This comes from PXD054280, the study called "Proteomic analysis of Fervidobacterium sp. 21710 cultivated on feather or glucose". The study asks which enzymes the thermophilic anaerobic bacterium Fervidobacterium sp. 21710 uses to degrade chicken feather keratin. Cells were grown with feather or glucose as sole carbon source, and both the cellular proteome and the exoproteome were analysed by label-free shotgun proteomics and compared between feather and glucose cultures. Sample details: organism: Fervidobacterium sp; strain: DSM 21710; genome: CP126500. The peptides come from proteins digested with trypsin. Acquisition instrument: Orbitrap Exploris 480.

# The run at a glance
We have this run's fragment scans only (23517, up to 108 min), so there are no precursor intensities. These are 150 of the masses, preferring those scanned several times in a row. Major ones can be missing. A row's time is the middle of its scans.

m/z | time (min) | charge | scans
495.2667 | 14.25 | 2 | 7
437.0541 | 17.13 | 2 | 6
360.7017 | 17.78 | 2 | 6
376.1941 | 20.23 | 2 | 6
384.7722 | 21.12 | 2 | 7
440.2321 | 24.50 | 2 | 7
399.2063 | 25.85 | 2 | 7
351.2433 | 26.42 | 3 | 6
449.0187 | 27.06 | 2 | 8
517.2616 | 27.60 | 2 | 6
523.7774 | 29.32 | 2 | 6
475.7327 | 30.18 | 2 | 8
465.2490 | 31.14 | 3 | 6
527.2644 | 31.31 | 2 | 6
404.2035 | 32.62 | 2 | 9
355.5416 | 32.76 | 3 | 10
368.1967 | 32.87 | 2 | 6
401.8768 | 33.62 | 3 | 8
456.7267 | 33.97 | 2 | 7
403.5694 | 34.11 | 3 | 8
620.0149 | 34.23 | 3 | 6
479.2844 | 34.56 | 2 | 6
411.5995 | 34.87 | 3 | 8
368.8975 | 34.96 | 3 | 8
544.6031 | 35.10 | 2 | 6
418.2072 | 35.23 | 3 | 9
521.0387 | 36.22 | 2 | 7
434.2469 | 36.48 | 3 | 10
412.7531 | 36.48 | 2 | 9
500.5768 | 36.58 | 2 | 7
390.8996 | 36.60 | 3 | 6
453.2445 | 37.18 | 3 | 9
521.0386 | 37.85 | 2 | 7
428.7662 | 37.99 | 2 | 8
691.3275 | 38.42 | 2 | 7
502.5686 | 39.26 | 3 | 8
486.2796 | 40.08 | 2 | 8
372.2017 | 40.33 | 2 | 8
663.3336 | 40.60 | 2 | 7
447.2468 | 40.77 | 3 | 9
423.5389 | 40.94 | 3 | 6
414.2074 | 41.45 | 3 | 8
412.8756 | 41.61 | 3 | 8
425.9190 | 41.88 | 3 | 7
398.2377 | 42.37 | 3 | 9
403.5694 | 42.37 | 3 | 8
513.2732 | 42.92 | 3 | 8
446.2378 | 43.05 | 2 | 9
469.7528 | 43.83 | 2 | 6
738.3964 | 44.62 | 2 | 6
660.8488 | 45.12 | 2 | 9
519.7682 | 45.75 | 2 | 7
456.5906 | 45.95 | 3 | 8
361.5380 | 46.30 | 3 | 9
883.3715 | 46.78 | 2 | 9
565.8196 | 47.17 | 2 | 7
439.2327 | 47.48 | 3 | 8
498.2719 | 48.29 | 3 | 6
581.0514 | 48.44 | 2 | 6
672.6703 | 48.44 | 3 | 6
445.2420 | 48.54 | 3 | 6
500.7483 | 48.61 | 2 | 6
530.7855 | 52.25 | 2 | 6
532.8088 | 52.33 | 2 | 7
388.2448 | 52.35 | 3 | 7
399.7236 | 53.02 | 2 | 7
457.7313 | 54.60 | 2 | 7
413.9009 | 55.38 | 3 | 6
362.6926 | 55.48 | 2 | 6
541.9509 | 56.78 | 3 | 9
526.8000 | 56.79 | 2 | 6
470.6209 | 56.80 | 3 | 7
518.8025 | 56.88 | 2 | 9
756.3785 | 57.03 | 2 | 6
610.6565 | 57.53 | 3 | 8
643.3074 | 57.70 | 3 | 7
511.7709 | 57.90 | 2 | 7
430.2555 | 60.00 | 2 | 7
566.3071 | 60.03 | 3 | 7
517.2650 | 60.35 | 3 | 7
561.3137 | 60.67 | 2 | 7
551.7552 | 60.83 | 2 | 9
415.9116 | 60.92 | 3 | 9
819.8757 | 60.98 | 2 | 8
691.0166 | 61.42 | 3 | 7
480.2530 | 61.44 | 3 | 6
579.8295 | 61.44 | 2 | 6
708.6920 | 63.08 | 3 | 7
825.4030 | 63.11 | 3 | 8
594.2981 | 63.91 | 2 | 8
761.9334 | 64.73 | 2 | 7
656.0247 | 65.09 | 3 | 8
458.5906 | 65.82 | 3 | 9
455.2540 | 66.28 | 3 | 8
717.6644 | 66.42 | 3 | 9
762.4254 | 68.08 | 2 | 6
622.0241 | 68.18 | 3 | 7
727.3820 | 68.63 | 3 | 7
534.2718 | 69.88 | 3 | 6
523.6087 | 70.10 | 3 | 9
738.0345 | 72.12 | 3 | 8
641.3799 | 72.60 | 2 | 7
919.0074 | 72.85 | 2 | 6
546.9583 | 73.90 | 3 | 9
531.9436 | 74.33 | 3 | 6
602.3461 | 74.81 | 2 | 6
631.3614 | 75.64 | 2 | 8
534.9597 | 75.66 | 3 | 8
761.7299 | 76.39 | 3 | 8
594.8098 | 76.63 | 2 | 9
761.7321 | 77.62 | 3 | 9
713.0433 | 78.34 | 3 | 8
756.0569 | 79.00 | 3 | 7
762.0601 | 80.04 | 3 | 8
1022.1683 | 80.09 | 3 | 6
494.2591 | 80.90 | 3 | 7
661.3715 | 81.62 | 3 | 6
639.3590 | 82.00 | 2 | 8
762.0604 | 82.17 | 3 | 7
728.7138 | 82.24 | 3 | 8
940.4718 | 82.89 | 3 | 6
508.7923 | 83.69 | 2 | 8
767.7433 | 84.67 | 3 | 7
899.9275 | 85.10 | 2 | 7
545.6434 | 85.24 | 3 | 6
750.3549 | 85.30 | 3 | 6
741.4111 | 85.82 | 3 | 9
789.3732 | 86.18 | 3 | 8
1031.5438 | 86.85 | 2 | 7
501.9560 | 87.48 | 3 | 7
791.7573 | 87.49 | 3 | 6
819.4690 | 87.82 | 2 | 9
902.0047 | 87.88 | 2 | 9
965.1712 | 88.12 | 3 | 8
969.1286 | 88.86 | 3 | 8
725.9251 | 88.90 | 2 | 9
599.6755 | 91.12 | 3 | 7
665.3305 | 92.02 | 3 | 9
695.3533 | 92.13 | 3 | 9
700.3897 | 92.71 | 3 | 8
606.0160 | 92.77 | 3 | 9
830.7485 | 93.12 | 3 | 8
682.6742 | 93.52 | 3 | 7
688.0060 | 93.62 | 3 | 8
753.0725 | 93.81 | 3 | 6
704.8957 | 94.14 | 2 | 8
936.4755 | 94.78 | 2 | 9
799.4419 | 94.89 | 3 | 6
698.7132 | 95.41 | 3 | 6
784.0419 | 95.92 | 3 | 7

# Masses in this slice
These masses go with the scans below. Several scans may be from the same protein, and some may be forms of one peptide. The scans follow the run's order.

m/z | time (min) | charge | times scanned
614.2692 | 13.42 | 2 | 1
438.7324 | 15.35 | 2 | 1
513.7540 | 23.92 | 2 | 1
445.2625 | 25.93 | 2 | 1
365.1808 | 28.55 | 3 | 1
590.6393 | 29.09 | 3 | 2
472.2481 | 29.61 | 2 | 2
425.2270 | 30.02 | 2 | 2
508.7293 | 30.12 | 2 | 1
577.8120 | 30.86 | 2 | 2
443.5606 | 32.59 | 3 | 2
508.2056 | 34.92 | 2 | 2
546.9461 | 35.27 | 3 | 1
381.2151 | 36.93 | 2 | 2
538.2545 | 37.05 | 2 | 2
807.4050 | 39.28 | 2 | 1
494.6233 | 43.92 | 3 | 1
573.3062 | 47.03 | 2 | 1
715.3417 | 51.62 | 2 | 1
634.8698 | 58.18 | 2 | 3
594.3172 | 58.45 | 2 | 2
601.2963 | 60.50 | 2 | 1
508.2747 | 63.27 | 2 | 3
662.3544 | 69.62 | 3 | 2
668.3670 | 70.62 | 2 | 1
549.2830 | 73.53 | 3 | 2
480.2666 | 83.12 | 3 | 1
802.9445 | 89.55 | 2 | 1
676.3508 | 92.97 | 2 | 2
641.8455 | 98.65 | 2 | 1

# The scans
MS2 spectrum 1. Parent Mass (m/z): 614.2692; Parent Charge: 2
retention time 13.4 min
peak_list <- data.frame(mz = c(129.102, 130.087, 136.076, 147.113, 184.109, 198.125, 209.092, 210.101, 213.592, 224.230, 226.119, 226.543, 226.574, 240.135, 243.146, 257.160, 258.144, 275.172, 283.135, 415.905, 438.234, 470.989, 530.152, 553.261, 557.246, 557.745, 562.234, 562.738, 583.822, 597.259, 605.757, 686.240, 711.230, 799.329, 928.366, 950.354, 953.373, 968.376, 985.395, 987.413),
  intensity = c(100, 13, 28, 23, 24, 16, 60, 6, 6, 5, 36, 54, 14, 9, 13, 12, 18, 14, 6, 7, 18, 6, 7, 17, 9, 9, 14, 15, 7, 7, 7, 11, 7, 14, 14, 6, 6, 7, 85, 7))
Fragment matches: 147.113 -> y1 +K, 275.172 -> y2 +Q, 438.234 -> y3 +Y, 553.261 -> y4 +D, 799.329 -> y6 +MD, 928.366 -> y7 +E, 985.395 -> y8 +G, 557.246 -> y9++ +K, 243.146 -> b2 +NK, 953.373 -> b8, 129.102 -> y1-H2O, 130.087 -> y1-NH3, 257.160 -> y2-H2O, 258.144 -> y2-NH3, 968.376 -> y8-NH3, 226.119 -> b2-NH3, 283.135 -> b3-NH3, 605.757 -> prec-NH3++, 136.076 -> immonium Y, 557.745 -> y9++ 13C
Candidate peptides:
* NKGEMDDYQK - 99%
Source protein: ABC transporter substrate-binding protein (JM64_04320, A0A172T2Q7, Fervidobacterium pennivorans)

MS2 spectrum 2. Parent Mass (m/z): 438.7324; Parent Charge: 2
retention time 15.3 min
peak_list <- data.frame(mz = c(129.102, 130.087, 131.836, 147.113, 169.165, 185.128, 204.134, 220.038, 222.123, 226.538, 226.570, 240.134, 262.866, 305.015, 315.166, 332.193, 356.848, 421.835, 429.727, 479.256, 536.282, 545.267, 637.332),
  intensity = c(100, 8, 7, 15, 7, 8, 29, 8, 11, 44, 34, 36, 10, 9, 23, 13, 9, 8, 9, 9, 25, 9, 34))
Fragment matches: 147.113 -> y1 +K, 204.134 -> y2 +G, 332.193 -> y3 +Q, 479.256 -> y4 +F, 536.282 -> y5 +G, 637.332 -> y6 +T, 240.134 -> b2 +[-17.0265]-QK, 545.267 -> b5 +TGF, 129.102 -> y1-H2O, 130.087 -> y1-NH3, 315.166 -> y3-NH3, 222.123 -> b2-H2O, 429.727 -> prec-H2O++
Candidate peptides:
* [-17.0265]-QKTGFQGK - 99%
Source protein: Pyruvate synthase (ENT72_08200, A0A172T5A5, Fervidobacterium pennivorans)

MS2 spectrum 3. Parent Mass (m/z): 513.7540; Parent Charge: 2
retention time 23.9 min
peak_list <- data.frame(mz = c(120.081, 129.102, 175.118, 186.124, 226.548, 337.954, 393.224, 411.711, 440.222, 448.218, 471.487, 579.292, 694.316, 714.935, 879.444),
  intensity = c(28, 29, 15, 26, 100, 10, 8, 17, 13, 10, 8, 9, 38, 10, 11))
Fragment matches: 175.118 -> y1 +R, 393.224 -> y3 +AF, 579.292 -> y5 +AD, 694.316 -> y6 +D, 411.711 -> y7++ +K, 879.444 -> y8 +G, 440.222 -> y8++, 448.218 -> b4, 186.124 -> internal GK, 120.081 -> immonium F
Candidate peptides:
* FGKDADAFR - 99%
Source protein: ABC transporter substrate-binding protein (JM64_04320, A0A172T2Q7, Fervidobacterium pennivorans)

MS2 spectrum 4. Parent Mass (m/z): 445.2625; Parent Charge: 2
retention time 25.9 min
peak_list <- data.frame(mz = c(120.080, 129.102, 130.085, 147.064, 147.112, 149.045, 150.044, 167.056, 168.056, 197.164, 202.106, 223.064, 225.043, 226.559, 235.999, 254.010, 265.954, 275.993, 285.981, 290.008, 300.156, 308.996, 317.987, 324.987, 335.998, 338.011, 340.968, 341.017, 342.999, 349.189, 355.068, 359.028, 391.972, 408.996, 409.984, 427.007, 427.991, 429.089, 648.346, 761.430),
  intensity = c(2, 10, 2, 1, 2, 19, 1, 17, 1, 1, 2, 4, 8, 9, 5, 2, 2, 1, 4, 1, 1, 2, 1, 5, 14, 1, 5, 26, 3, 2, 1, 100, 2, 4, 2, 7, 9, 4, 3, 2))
Fragment matches: 147.112 -> y1 +K, 349.189 -> y3 +MA, 648.346 -> y6 +AID, 761.430 -> y7 +L, 129.102 -> y1-H2O, 130.085 -> y1-NH3
Candidate peptides:
* KLAIDMAK - 90%
Source protein: Flavodoxin (ENT72_08570, A0A172T2P3, Fervidobacterium pennivorans)

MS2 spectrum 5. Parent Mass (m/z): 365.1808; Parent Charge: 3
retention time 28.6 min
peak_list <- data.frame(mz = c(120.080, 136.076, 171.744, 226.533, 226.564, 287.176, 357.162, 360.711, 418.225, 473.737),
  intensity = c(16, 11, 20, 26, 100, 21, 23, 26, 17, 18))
Fragment matches: 287.176 -> y4++, 360.711 -> y5++ +F, 418.225 -> y6++ +D, 473.737 -> y7-H2O++, 120.080 -> immonium F
Candidate peptides:
* EEDFERLR - 90%
Source protein: Flavodoxin (ENT72_08570, A0A172T2P3, Fervidobacterium pennivorans)

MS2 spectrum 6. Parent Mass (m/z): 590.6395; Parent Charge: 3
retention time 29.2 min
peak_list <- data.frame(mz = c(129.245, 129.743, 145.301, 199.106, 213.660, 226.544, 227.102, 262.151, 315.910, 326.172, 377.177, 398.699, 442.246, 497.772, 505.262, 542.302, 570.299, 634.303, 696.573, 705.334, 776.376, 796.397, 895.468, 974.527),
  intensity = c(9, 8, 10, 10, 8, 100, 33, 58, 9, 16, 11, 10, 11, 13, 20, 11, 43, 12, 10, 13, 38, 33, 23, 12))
Fragment matches: 505.262 -> y4, 634.303 -> y5 +E, 705.334 -> y6 +A, 776.376 -> y7 +A, 974.527 -> y9 +VV, 442.246 -> b4, 570.299 -> b5 +Q, 796.397 -> b7 +PE, 398.699 -> b7++, 895.468 -> b8 +V, 497.772 -> b9++ +V, 542.302 -> a5, 199.106 -> internal PE-CO, 227.102 -> internal PE, 326.172 -> internal PEV
Candidate peptides:
* RGEVQPEVVAAETQEK - 99%
Source protein: ABC transporter substrate-binding protein (JM64_04320, A0A172T2Q7, Fervidobacterium pennivorans)

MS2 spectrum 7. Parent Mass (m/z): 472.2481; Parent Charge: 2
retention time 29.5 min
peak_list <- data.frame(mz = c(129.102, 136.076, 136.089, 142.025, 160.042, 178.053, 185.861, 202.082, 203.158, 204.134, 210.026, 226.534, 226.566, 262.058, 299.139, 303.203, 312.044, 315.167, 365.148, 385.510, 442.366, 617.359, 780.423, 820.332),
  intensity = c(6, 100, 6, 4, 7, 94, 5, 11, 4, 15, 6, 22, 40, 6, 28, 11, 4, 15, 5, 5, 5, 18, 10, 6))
Fragment matches: 204.134 -> y2 +GK, 303.203 -> y3 +V, 617.359 -> y6 +SNI, 780.423 -> y7 +Y, 129.102 -> y1-H2O, 299.139 -> a2, 202.082 -> internal SN, 315.167 -> internal SNI, 365.148 -> internal YSN, 136.076 -> immonium Y
Candidate peptides:
* YYSNIVGK - 85%
Source protein: Flavodoxin (ENT72_08570, A0A172T2P3, Fervidobacterium pennivorans)

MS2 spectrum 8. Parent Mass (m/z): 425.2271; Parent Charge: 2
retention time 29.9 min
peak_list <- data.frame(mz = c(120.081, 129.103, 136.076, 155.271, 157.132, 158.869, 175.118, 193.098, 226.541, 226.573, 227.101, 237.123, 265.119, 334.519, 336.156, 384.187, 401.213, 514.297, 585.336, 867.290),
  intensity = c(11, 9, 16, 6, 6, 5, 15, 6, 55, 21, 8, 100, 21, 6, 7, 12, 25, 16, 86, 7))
Fragment matches: 175.118 -> y1 +R, 401.213 -> y3 +PE, 514.297 -> y4 +L, 585.336 -> y5 +A, 265.119 -> b2 +TY, 336.156 -> b3 +A, 384.187 -> y3-NH3, 237.123 -> a2, 227.101 -> internal PE, 136.076 -> immonium Y
Candidate peptides:
* TYALPER - 95%
Source protein: ABC transporter substrate-binding protein (JM64_04320, A0A172T2Q7, Fervidobacterium pennivorans)

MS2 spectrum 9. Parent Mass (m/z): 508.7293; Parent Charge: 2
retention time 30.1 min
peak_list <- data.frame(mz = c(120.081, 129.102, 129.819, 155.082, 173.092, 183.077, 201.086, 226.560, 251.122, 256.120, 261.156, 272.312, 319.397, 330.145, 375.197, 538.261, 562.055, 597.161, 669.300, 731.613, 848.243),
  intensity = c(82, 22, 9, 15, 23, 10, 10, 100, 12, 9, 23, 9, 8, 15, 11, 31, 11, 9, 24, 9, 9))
Fragment matches: 261.156 -> y2 +NK, 375.197 -> y3 +N, 538.261 -> y4 +Y, 669.300 -> y5 +M, 201.086 -> b2 +EA, 129.102 -> y1-H2O, 183.077 -> b2-H2O, 330.145 -> b3-H2O, 173.092 -> a2, 120.081 -> immonium F
Candidate peptides:
* EAFMYNNK - 99%
Source protein: ABC transporter substrate-binding protein (JM64_04320, A0A172T2Q7, Fervidobacterium pennivorans)

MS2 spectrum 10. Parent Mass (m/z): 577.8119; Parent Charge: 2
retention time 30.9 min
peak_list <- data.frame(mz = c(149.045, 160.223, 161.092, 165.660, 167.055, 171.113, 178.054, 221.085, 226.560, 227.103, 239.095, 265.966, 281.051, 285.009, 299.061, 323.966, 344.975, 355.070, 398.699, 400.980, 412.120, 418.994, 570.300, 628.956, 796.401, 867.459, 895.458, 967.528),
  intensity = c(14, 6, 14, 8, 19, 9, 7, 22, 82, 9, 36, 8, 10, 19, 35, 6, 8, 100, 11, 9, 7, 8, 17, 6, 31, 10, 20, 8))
Compared with scan 6, this peptide measures about 615.29 Da lighter. Shared peaks include scan 6's b5, b7, b7++ and b8. Shifted by that mass: that scan's y7 to 161.092 (y2 here).
Fragment matches: 161.092 -> y2 +AA, 570.300 -> b5, 796.401 -> b7 +PE, 398.699 -> b7++, 895.458 -> b8 +V
Candidate peptides:
* RGEVQPEVVAA - 85%
Source protein: ABC transporter substrate-binding protein (JM64_04320, A0A172T2Q7, Fervidobacterium pennivorans)

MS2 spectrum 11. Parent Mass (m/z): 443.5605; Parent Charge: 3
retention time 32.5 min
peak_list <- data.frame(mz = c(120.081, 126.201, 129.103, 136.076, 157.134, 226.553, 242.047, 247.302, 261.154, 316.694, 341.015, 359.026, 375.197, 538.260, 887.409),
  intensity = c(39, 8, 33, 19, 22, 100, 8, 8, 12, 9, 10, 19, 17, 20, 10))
Compared with scan 9, this peptide measures about 312.22 Da heavier. Recurring here: scan 9's y2, y3 and y4.
Fragment matches: 261.154 -> y2 +NK, 375.197 -> y3 +N, 538.260 -> y4 +Y, 887.409 -> y7 +AFM, 129.103 -> y1-H2O, 157.134 -> a2, 120.081 -> immonium F, 136.076 -> immonium Y
Candidate peptides:
* ALKEAFMYNNK - 90%
Source protein: ABC transporter substrate-binding protein (JM64_04320, A0A172T2Q7, Fervidobacterium pennivorans)

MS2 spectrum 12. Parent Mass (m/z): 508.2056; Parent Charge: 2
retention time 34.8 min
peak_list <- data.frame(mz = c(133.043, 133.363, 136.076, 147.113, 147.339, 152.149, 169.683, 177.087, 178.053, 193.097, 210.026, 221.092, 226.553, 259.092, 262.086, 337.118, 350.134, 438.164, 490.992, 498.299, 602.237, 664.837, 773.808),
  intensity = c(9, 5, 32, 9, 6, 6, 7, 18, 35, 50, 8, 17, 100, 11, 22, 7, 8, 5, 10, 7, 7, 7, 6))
Fragment matches: 177.087 -> y2 +SA, 337.118 -> y3 +C[+57.0215], 438.164 -> y4 +T, 221.092 -> b2 +GY, 350.134 -> b3 +E, 193.097 -> a2, 133.043 -> immonium C(cam), 136.076 -> immonium Y
Candidate peptides:
* GYEEVTC[+57.0215]SA - 99%
Source protein: Pyruvate synthase (ENT72_08200, A0A172T5A5, Fervidobacterium pennivorans)

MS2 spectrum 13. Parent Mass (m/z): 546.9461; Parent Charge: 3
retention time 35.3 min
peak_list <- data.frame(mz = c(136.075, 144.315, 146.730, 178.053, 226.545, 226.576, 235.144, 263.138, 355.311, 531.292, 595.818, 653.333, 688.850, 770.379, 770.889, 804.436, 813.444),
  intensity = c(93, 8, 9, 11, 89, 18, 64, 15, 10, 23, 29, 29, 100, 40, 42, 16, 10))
Fragment matches: 804.436 -> y7, 531.292 -> y9++ +TR, 595.818 -> y10++ +E, 653.333 -> y11++ +D, 688.850 -> y12++ +A, 770.379 -> y13++ +Y, 263.138 -> b2 +VY, 235.144 -> a2, 136.075 -> immonium Y
Candidate peptides:
* VYADETRPYLQGAR - 90%
Source protein: Methylthioribose-1-phosphate isomerase (mtnA, A0A172T4G6, Fervidobacterium pennivorans)

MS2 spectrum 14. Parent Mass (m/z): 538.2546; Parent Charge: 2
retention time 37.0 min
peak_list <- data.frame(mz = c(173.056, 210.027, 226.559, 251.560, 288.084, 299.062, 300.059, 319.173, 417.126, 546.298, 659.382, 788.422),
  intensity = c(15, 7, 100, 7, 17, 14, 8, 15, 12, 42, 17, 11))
Fragment matches: 319.173 -> y3 +GSR, 546.298 -> y5 +NL, 659.382 -> y6 +I, 788.422 -> y7 +E, 173.056 -> b2 +DG, 288.084 -> b3 +D, 417.126 -> b4 +E
Candidate peptides:
* DGDEINLGSR - 99%
Source protein: Flavodoxin (ENT72_08570, A0A172T2P3, Fervidobacterium pennivorans)

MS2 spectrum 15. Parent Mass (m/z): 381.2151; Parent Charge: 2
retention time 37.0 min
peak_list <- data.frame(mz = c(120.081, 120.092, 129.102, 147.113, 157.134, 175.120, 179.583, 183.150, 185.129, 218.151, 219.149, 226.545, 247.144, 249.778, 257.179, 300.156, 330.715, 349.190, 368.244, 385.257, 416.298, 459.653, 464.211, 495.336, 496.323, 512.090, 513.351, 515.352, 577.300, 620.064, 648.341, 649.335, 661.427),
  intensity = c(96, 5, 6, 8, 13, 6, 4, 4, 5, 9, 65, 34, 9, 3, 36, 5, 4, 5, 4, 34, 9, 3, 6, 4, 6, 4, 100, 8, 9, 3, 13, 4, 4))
Compared with scan 4, this peptide measures about 128.09 Da lighter. Shared peaks include scan 4's y1, y3 and y6.
Fragment matches: 147.113 -> y1 +K, 218.151 -> y2 +A, 349.190 -> y3 +M, 464.211 -> y4 +D, 577.300 -> y5 +I, 648.341 -> y6 +A, 185.129 -> b2 +LA, 129.102 -> y1-H2O, 157.134 -> a2
Candidate peptides:
* LAIDMAK - 90%
Source protein: Flavodoxin (ENT72_08570, A0A172T2P3, Fervidobacterium pennivorans)

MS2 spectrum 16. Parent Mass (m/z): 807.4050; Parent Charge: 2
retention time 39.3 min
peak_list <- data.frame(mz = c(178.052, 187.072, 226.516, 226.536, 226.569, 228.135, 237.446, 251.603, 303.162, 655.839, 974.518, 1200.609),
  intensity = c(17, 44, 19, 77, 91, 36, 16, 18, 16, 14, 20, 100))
Fragment matches: 974.518 -> y9, 1200.609 -> y11 +PE, 187.072 -> b2 +GE, 655.839 -> y12-H2O++
Candidate peptides:
* GEVQPEVVAAETQEK - 60%
Source protein: ABC transporter substrate-binding protein (JM64_04320, A0A172T2Q7, Fervidobacterium pennivorans), if the peptide is right

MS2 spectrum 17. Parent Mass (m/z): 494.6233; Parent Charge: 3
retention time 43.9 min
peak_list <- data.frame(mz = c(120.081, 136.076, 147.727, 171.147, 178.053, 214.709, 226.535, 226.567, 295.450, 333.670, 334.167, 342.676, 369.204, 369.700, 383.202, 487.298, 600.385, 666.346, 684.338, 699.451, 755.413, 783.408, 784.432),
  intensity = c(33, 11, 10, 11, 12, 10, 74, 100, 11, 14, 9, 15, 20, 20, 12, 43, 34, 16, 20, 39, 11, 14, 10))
Fragment matches: 487.298 -> y5, 600.385 -> y6 +L, 699.451 -> y7 +V, 684.338 -> b7, 342.676 -> b7++, 783.408 -> b8 +V, 333.670 -> b7-H2O++, 334.167 -> b7-NH3++, 383.202 -> b8-H2O++, 755.413 -> a8
Candidate peptides:
* GRGTPNTVVLGAIAR - 90%
Source protein: Pyruvate synthase (ENT72_08200, A0A172T5A5, Fervidobacterium pennivorans)

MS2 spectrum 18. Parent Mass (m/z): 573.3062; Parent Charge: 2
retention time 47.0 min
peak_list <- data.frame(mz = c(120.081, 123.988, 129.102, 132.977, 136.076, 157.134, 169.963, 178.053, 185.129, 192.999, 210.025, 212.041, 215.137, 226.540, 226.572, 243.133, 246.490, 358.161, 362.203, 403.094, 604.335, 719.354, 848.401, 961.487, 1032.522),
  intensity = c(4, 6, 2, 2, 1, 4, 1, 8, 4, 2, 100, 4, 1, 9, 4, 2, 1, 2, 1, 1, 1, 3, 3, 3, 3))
Fragment matches: 362.203 -> y3 +TNK, 604.335 -> y5 +IE, 719.354 -> y6 +D, 848.401 -> y7 +E, 961.487 -> y8 +I, 1032.522 -> y9 +A, 185.129 -> b2 +IA, 129.102 -> y1-H2O, 157.134 -> a2
Candidate peptides:
* IAIEDIETNK - 90%
Source protein: Methylthioribose-1-phosphate isomerase (mtnA, A0A172T4G6, Fervidobacterium pennivorans)

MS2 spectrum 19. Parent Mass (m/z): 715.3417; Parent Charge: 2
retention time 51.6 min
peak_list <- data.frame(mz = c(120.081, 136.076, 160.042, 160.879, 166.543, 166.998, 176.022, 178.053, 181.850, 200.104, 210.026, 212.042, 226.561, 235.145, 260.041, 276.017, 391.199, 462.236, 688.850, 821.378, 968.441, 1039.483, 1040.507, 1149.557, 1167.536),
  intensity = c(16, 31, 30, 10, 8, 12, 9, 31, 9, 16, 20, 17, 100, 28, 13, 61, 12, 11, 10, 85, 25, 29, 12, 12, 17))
Fragment matches: 821.378 -> y7, 968.441 -> y8 +F, 1039.483 -> y9 +A, 1167.536 -> y10 +Q, 391.199 -> b3 +YVQ, 462.236 -> b4 +A, 235.145 -> a2, 200.104 -> internal QA, 120.081 -> immonium F, 136.076 -> immonium Y
Candidate peptides:
* YVQAFPEYGAER - 90%
Source protein: Pyruvate synthase (ENT72_08200, A0A172T5A5, Fervidobacterium pennivorans)

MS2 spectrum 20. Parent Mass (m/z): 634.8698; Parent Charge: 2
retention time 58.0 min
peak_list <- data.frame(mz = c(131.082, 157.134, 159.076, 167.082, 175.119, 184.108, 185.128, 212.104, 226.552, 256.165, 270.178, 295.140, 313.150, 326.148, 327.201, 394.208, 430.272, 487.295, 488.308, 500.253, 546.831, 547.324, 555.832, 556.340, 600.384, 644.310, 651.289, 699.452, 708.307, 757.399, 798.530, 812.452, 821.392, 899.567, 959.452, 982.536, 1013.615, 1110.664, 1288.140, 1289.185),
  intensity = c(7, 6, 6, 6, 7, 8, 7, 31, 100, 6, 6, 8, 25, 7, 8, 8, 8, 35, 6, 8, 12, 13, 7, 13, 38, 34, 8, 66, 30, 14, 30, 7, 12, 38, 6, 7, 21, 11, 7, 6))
Against scan 17, the neutral mass is about 213.12 Da lighter. Shared peaks include scan 17's y5, y6 and y7.
Fragment matches: 175.119 -> y1 +R, 430.272 -> y4 +AIA, 487.295 -> y5 +G, 600.384 -> y6 +L, 699.452 -> y7 +V, 798.530 -> y8 +V, 899.567 -> y9 +T, 1013.615 -> y10 +N, 1110.664 -> y11 +P, 555.832 -> y11++, 159.076 -> b2 +GT, 546.831 -> y11-H2O++, 547.324 -> y11-NH3++, 131.082 -> a2, 157.134 -> internal AI-CO, 184.108 -> internal PN-CO, 185.128 -> internal AI, 212.104 -> internal PN, 256.165 -> internal AIA, 295.140 -> internal TPN-H2O, 313.150 -> internal TPN
Candidate peptides:
* GTPNTVVLGAIAR - 99%
Source protein: Pyruvate synthase (ENT72_08200, A0A172T5A5, Fervidobacterium pennivorans)

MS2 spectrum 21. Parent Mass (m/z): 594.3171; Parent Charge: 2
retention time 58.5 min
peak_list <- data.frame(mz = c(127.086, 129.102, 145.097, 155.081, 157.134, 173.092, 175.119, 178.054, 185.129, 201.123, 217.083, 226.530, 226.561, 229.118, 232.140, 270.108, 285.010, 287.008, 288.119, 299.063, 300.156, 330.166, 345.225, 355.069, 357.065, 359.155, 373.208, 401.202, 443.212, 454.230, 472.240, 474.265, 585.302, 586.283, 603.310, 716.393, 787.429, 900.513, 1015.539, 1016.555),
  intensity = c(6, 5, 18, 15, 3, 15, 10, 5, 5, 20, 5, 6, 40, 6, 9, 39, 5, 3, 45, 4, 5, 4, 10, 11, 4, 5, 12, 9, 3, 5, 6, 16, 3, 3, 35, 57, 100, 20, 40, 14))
Fragment matches: 175.119 -> y1 +R, 232.140 -> y2 +G, 345.225 -> y3 +L, 474.265 -> y4 +E, 603.310 -> y5 +E, 716.393 -> y6 +L, 787.429 -> y7 +A, 900.513 -> y8 +I, 1015.539 -> y9 +D, 173.092 -> b2 +AT, 288.119 -> b3 +D, 401.202 -> b4 +I, 472.240 -> b5 +A, 586.283 -> y5-NH3, 155.081 -> b2-H2O, 270.108 -> b3-H2O, 454.230 -> b5-H2O, 145.097 -> a2, 373.208 -> a4, 157.134 -> internal IA-CO, 185.129 -> internal IA, 201.123 -> internal DI-CO, 217.083 -> internal TD, 229.118 -> internal DI, 300.156 -> internal DIA, 330.166 -> internal TDI, 443.212 -> internal ALEE
Candidate peptides:
* ATDIALEELGR - 99%
Source protein: Pyruvate synthase (ENT72_08200, A0A172T5A5, Fervidobacterium pennivorans)

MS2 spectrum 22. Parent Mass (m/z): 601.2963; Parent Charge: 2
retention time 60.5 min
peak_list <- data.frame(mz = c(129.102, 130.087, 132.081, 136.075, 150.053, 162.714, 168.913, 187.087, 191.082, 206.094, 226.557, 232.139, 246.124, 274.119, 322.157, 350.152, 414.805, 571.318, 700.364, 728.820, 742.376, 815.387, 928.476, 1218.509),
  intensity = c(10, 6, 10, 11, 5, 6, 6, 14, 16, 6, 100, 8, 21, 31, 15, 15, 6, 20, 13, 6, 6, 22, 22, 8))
Fragment matches: 232.139 -> y2 +GR, 571.318 -> y5 +PIE, 700.364 -> y6 +E, 815.387 -> y7 +D, 928.476 -> y8 +I, 274.119 -> b2 +SW, 246.124 -> a2
Candidate peptides:
* SWIDEPIEGR - 99%
Source protein: Hypoxanthine phosphoribosyltransferase (hpt, A0A7V4NG57, Fervidobacterium pennivorans)

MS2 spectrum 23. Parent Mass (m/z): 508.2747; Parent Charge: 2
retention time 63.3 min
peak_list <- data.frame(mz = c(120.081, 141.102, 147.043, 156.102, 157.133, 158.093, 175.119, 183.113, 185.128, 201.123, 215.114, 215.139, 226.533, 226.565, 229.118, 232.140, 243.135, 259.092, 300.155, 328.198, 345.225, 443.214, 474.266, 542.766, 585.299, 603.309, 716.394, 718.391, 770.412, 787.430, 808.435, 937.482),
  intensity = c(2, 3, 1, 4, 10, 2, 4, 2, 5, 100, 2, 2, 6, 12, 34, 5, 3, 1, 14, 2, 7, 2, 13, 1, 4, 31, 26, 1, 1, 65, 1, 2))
Compared with scan 21, the neutral mass is about 172.08 Da lighter. The peaks in common include that scan's y1, y2, y3, y4, y5, y6 and y7. Moved by the same mass: that scan's b4 to 229.118 (b2 here), b5 to 300.155 (b3 here).
Fragment matches: 175.119 -> y1 +R, 232.140 -> y2 +G, 345.225 -> y3 +L, 474.266 -> y4 +E, 603.309 -> y5 +E, 716.394 -> y6 +L, 787.430 -> y7 +A, 229.118 -> b2 +DI, 300.155 -> b3 +A, 158.093 -> y1-NH3, 215.114 -> y2-NH3, 328.198 -> y3-NH3, 585.299 -> y5-H2O, 201.123 -> a2, 157.133 -> internal IA-CO, 185.128 -> internal IA, 215.139 -> internal LE-CO, 243.135 -> internal LE, 259.092 -> internal EE, 443.214 -> internal ALEE
Candidate peptides:
* DIALEELGR - 99%
Source protein: Pyruvate synthase (ENT72_08200, A0A172T5A5, Fervidobacterium pennivorans)

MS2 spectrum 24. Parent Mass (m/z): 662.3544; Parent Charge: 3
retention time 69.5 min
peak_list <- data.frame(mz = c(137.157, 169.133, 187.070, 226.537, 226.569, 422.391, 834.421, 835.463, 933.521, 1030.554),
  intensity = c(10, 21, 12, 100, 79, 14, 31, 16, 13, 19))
Fragment matches: 834.421 -> y7, 933.521 -> y8 +V, 1030.554 -> y9 +P
Candidate peptides:
* NKWQLVGEPVEVQFSPK - 60%
Source protein: Flavodoxin (ENT72_08570, A0A172T2P3, Fervidobacterium pennivorans), if the peptide is right

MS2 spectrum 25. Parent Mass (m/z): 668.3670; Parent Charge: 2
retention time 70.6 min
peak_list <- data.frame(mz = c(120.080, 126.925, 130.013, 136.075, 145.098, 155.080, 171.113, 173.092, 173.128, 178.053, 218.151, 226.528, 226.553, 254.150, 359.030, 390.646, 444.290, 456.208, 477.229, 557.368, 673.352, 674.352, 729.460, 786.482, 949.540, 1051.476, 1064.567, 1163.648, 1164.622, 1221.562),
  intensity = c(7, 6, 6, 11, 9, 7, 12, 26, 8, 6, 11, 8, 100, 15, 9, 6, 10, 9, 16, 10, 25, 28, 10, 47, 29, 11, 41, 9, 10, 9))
Fragment matches: 444.290 -> y4, 557.368 -> y5 +L, 729.460 -> y7 +TA, 786.482 -> y8 +G, 949.540 -> y9 +Y, 1064.567 -> y10 +D, 1163.648 -> y11 +V, 173.092 -> b2 +AT, 155.080 -> b2-H2O, 254.150 -> b3-H2O, 145.098 -> a2, 171.113 -> internal LG, 136.075 -> immonium Y
Candidate peptides:
* ATVDYGTALGVLR - 99%
Source protein: Methylthioribose-1-phosphate isomerase (mtnA, A0A172T4G6, Fervidobacterium pennivorans)

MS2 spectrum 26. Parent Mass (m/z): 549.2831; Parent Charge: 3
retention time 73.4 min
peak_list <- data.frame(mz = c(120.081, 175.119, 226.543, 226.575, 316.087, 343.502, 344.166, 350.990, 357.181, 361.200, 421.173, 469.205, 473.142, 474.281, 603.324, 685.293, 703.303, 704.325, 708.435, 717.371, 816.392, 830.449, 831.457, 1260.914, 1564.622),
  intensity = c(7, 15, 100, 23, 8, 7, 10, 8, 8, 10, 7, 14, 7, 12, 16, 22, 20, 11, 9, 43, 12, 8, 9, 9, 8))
Fragment matches: 175.119 -> y1 +R, 361.200 -> y2 +W, 474.281 -> y3 +I, 603.324 -> y4 +E, 717.371 -> y5 +N, 830.449 -> y6 +I, 469.205 -> b4, 703.303 -> b6 +SF, 816.392 -> b7 +I, 344.166 -> y2-NH3, 685.293 -> b6-H2O, 120.081 -> immonium F
Candidate peptides:
* TTHESFIINEIWR - 99%
Source protein: Flavodoxin (ENT72_08570, A0A172T2P3, Fervidobacterium pennivorans)

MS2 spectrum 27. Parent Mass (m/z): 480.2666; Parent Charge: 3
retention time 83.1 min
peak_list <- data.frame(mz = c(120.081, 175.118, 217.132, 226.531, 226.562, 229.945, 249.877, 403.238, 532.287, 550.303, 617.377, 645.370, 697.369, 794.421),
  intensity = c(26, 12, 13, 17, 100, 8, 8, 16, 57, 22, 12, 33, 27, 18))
Fragment matches: 175.118 -> y1 +R, 550.303 -> y4 +FVE, 697.369 -> y5 +F, 794.421 -> y6 +P, 403.238 -> b3 +RVF, 532.287 -> b4 +E, 645.370 -> b5 +L, 120.081 -> b2-NH3++, 617.377 -> a5
Candidate peptides:
* RVFELPFFVER - 99%
Source protein: S9 family peptidase (ENT78_05435, A0A7V4NEA0, Fervidobacterium pennivorans)

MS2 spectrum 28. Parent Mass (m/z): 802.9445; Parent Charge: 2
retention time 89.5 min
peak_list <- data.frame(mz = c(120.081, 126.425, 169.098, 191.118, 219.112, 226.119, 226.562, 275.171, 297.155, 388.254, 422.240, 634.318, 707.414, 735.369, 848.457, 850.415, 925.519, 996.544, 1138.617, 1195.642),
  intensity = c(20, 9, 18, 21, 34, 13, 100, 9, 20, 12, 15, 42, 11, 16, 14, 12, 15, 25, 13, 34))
Fragment matches: 275.171 -> y3 +GAK, 388.254 -> y4 +L, 707.414 -> y7 +GYV, 925.519 -> y9 +AF, 996.544 -> y10 +A, 1138.617 -> y12 +AA, 1195.642 -> y13 +G, 226.119 -> b3 +GAP, 297.155 -> b4 +A, 120.081 -> immonium F
Candidate peptides:
* GAPAIGAAAAFGYVLGAK - 99%
Source protein: Methylthioribose-1-phosphate isomerase (mtnA, A0A172T4G6, Fervidobacterium pennivorans)

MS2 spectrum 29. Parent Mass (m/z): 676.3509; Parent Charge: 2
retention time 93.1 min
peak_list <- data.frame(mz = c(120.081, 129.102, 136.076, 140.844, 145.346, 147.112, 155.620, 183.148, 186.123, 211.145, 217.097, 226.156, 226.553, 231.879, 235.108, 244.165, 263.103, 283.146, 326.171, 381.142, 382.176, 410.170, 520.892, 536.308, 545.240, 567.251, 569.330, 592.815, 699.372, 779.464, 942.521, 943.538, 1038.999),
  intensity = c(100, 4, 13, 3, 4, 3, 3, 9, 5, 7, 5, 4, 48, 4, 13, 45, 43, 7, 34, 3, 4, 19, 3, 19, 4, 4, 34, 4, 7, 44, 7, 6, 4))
Fragment matches: 147.112 -> y1 +K, 244.165 -> y2 +P, 569.330 -> y5 +PLD, 779.464 -> y7 +PL, 942.521 -> y8 +Y, 263.103 -> b2 +FD, 410.170 -> b3 +F, 129.102 -> y1-H2O, 226.156 -> y2-H2O, 235.108 -> a2, 382.176 -> a3, 183.148 -> internal PL-CO, 211.145 -> internal PL, 326.171 -> internal PLD, 536.308 -> internal PLPLD, 120.081 -> immonium F, 136.076 -> immonium Y
Candidate peptides:
* FDFYPLPLDPK - 99%
Source protein: ABC transporter substrate-binding protein (JM64_04320, A0A172T2Q7, Fervidobacterium pennivorans)

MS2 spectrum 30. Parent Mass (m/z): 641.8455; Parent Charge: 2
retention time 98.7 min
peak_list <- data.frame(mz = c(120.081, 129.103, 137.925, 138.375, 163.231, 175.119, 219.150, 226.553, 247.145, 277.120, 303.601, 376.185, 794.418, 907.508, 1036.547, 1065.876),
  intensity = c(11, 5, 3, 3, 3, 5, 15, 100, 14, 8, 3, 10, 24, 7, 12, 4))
Relative to scan 27, the neutral mass is about 156.10 Da lighter. Shared peaks include scan 27's y1 and y6. Moved by the same mass: scan 27's b4 to 376.185 (b3 here).
Fragment matches: 175.119 -> y1 +R, 794.418 -> y6, 907.508 -> y7 +L, 1036.547 -> y8 +E, 247.145 -> b2 +VF, 376.185 -> b3 +E, 219.150 -> a2, 277.120 -> internal FE, 120.081 -> immonium F
Candidate peptides:
* VFELPFFVER - 90%
Source protein: S9 family peptidase (ENT78_05435, A0A7V4NEA0, Fervidobacterium pennivorans)

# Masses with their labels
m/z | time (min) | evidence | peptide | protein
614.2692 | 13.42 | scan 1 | NKGEMDDYQK | ABC transporter substrate-binding protein (A0A172T2Q7)
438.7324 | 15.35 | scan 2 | [-17.0265]-QKTGFQGK | Pyruvate synthase (A0A172T5A5)
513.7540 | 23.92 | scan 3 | FGKDADAFR | ABC transporter substrate-binding protein (A0A172T2Q7)
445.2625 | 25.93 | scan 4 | KLAIDMAK | Flavodoxin (A0A172T2P3)
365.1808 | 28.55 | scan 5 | EEDFERLR | Flavodoxin (A0A172T2P3)
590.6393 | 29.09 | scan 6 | RGEVQPEVVAAETQEK | ABC transporter substrate-binding protein (A0A172T2Q7)
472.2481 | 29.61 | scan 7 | YYSNIVGK | Flavodoxin (A0A172T2P3)
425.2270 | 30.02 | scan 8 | TYALPER | ABC transporter substrate-binding protein (A0A172T2Q7)
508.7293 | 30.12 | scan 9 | EAFMYNNK | ABC transporter substrate-binding protein (A0A172T2Q7)
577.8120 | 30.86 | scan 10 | RGEVQPEVVAA | ABC transporter substrate-binding protein (A0A172T2Q7)
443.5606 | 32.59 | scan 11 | ALKEAFMYNNK | ABC transporter substrate-binding protein (A0A172T2Q7)
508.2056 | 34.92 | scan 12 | GYEEVTC[+57.0215]SA | Pyruvate synthase (A0A172T5A5)
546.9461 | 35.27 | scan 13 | VYADETRPYLQGAR | mtnA
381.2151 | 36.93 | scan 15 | LAIDMAK | Flavodoxin (A0A172T2P3)
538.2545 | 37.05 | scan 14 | DGDEINLGSR | Flavodoxin (A0A172T2P3)
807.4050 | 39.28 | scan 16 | GEVQPEVVAAETQEK (uncertain) | ABC transporter substrate-binding protein (A0A172T2Q7), if the peptide is right
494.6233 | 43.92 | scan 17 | GRGTPNTVVLGAIAR | Pyruvate synthase (A0A172T5A5)
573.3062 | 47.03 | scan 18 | IAIEDIETNK | mtnA
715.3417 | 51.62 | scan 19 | YVQAFPEYGAER | Pyruvate synthase (A0A172T5A5)
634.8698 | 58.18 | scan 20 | GTPNTVVLGAIAR | Pyruvate synthase (A0A172T5A5)
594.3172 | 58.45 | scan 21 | ATDIALEELGR | Pyruvate synthase (A0A172T5A5)
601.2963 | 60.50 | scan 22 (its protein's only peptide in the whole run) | SWIDEPIEGR | hpt (rests on one peptide)
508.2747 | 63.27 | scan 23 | DIALEELGR | Pyruvate synthase (A0A172T5A5)
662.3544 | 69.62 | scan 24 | NKWQLVGEPVEVQFSPK (uncertain) | Flavodoxin (A0A172T2P3), if the peptide is right
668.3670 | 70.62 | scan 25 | ATVDYGTALGVLR | mtnA
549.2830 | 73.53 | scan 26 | TTHESFIINEIWR | Flavodoxin (A0A172T2P3)
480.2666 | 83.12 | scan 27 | RVFELPFFVER | S9 family peptidase (A0A7V4NEA0)
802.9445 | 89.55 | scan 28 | GAPAIGAAAAFGYVLGAK | mtnA
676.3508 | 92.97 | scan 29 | FDFYPLPLDPK | ABC transporter substrate-binding protein (A0A172T2Q7)
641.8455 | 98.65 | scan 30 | VFELPFFVER | S9 family peptidase (A0A7V4NEA0)

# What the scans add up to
- Scans 1, 3, 6, 8, 9, 10, 11 and 29: 8 peptides of ABC transporter substrate-binding protein (JM64_04320, A0A172T2Q7, Fervidobacterium pennivorans). These scans cover residues 114-131, 241-250, 252-260, 284-294 and 414-429 of its 462 residues. Scan 16 may belong here too.
- Scans 2, 12, 17, 19, 20, 21 and 23: 7 peptides of Pyruvate synthase (ENT72_08200, A0A172T5A5, Fervidobacterium pennivorans). These scans cover residues 35-46, 110-117, 123-146 and 183-191 of its 191 residues.
- Scans 4, 5, 7, 14, 15 and 26: 6 peptides of Flavodoxin (ENT72_08570, A0A172T2P3, Fervidobacterium pennivorans). These scans cover residues 126-135, 194-201, 289-301 and 377-392 of its 397 residues. Scan 24 may belong here too.
- Scans 13, 18, 25 and 28: 4 peptides of Methylthioribose-1-phosphate isomerase (mtnA, A0A172T4G6, Fervidobacterium pennivorans). These scans cover residues 56-73, 137-146, 172-184 and 195-208 of its 357 residues.
- Scans 27 and 30: 2 peptides of S9 family peptidase (ENT78_05435, A0A7V4NEA0, Fervidobacterium pennivorans). These scans cover residues 110-120 of its 215 residues.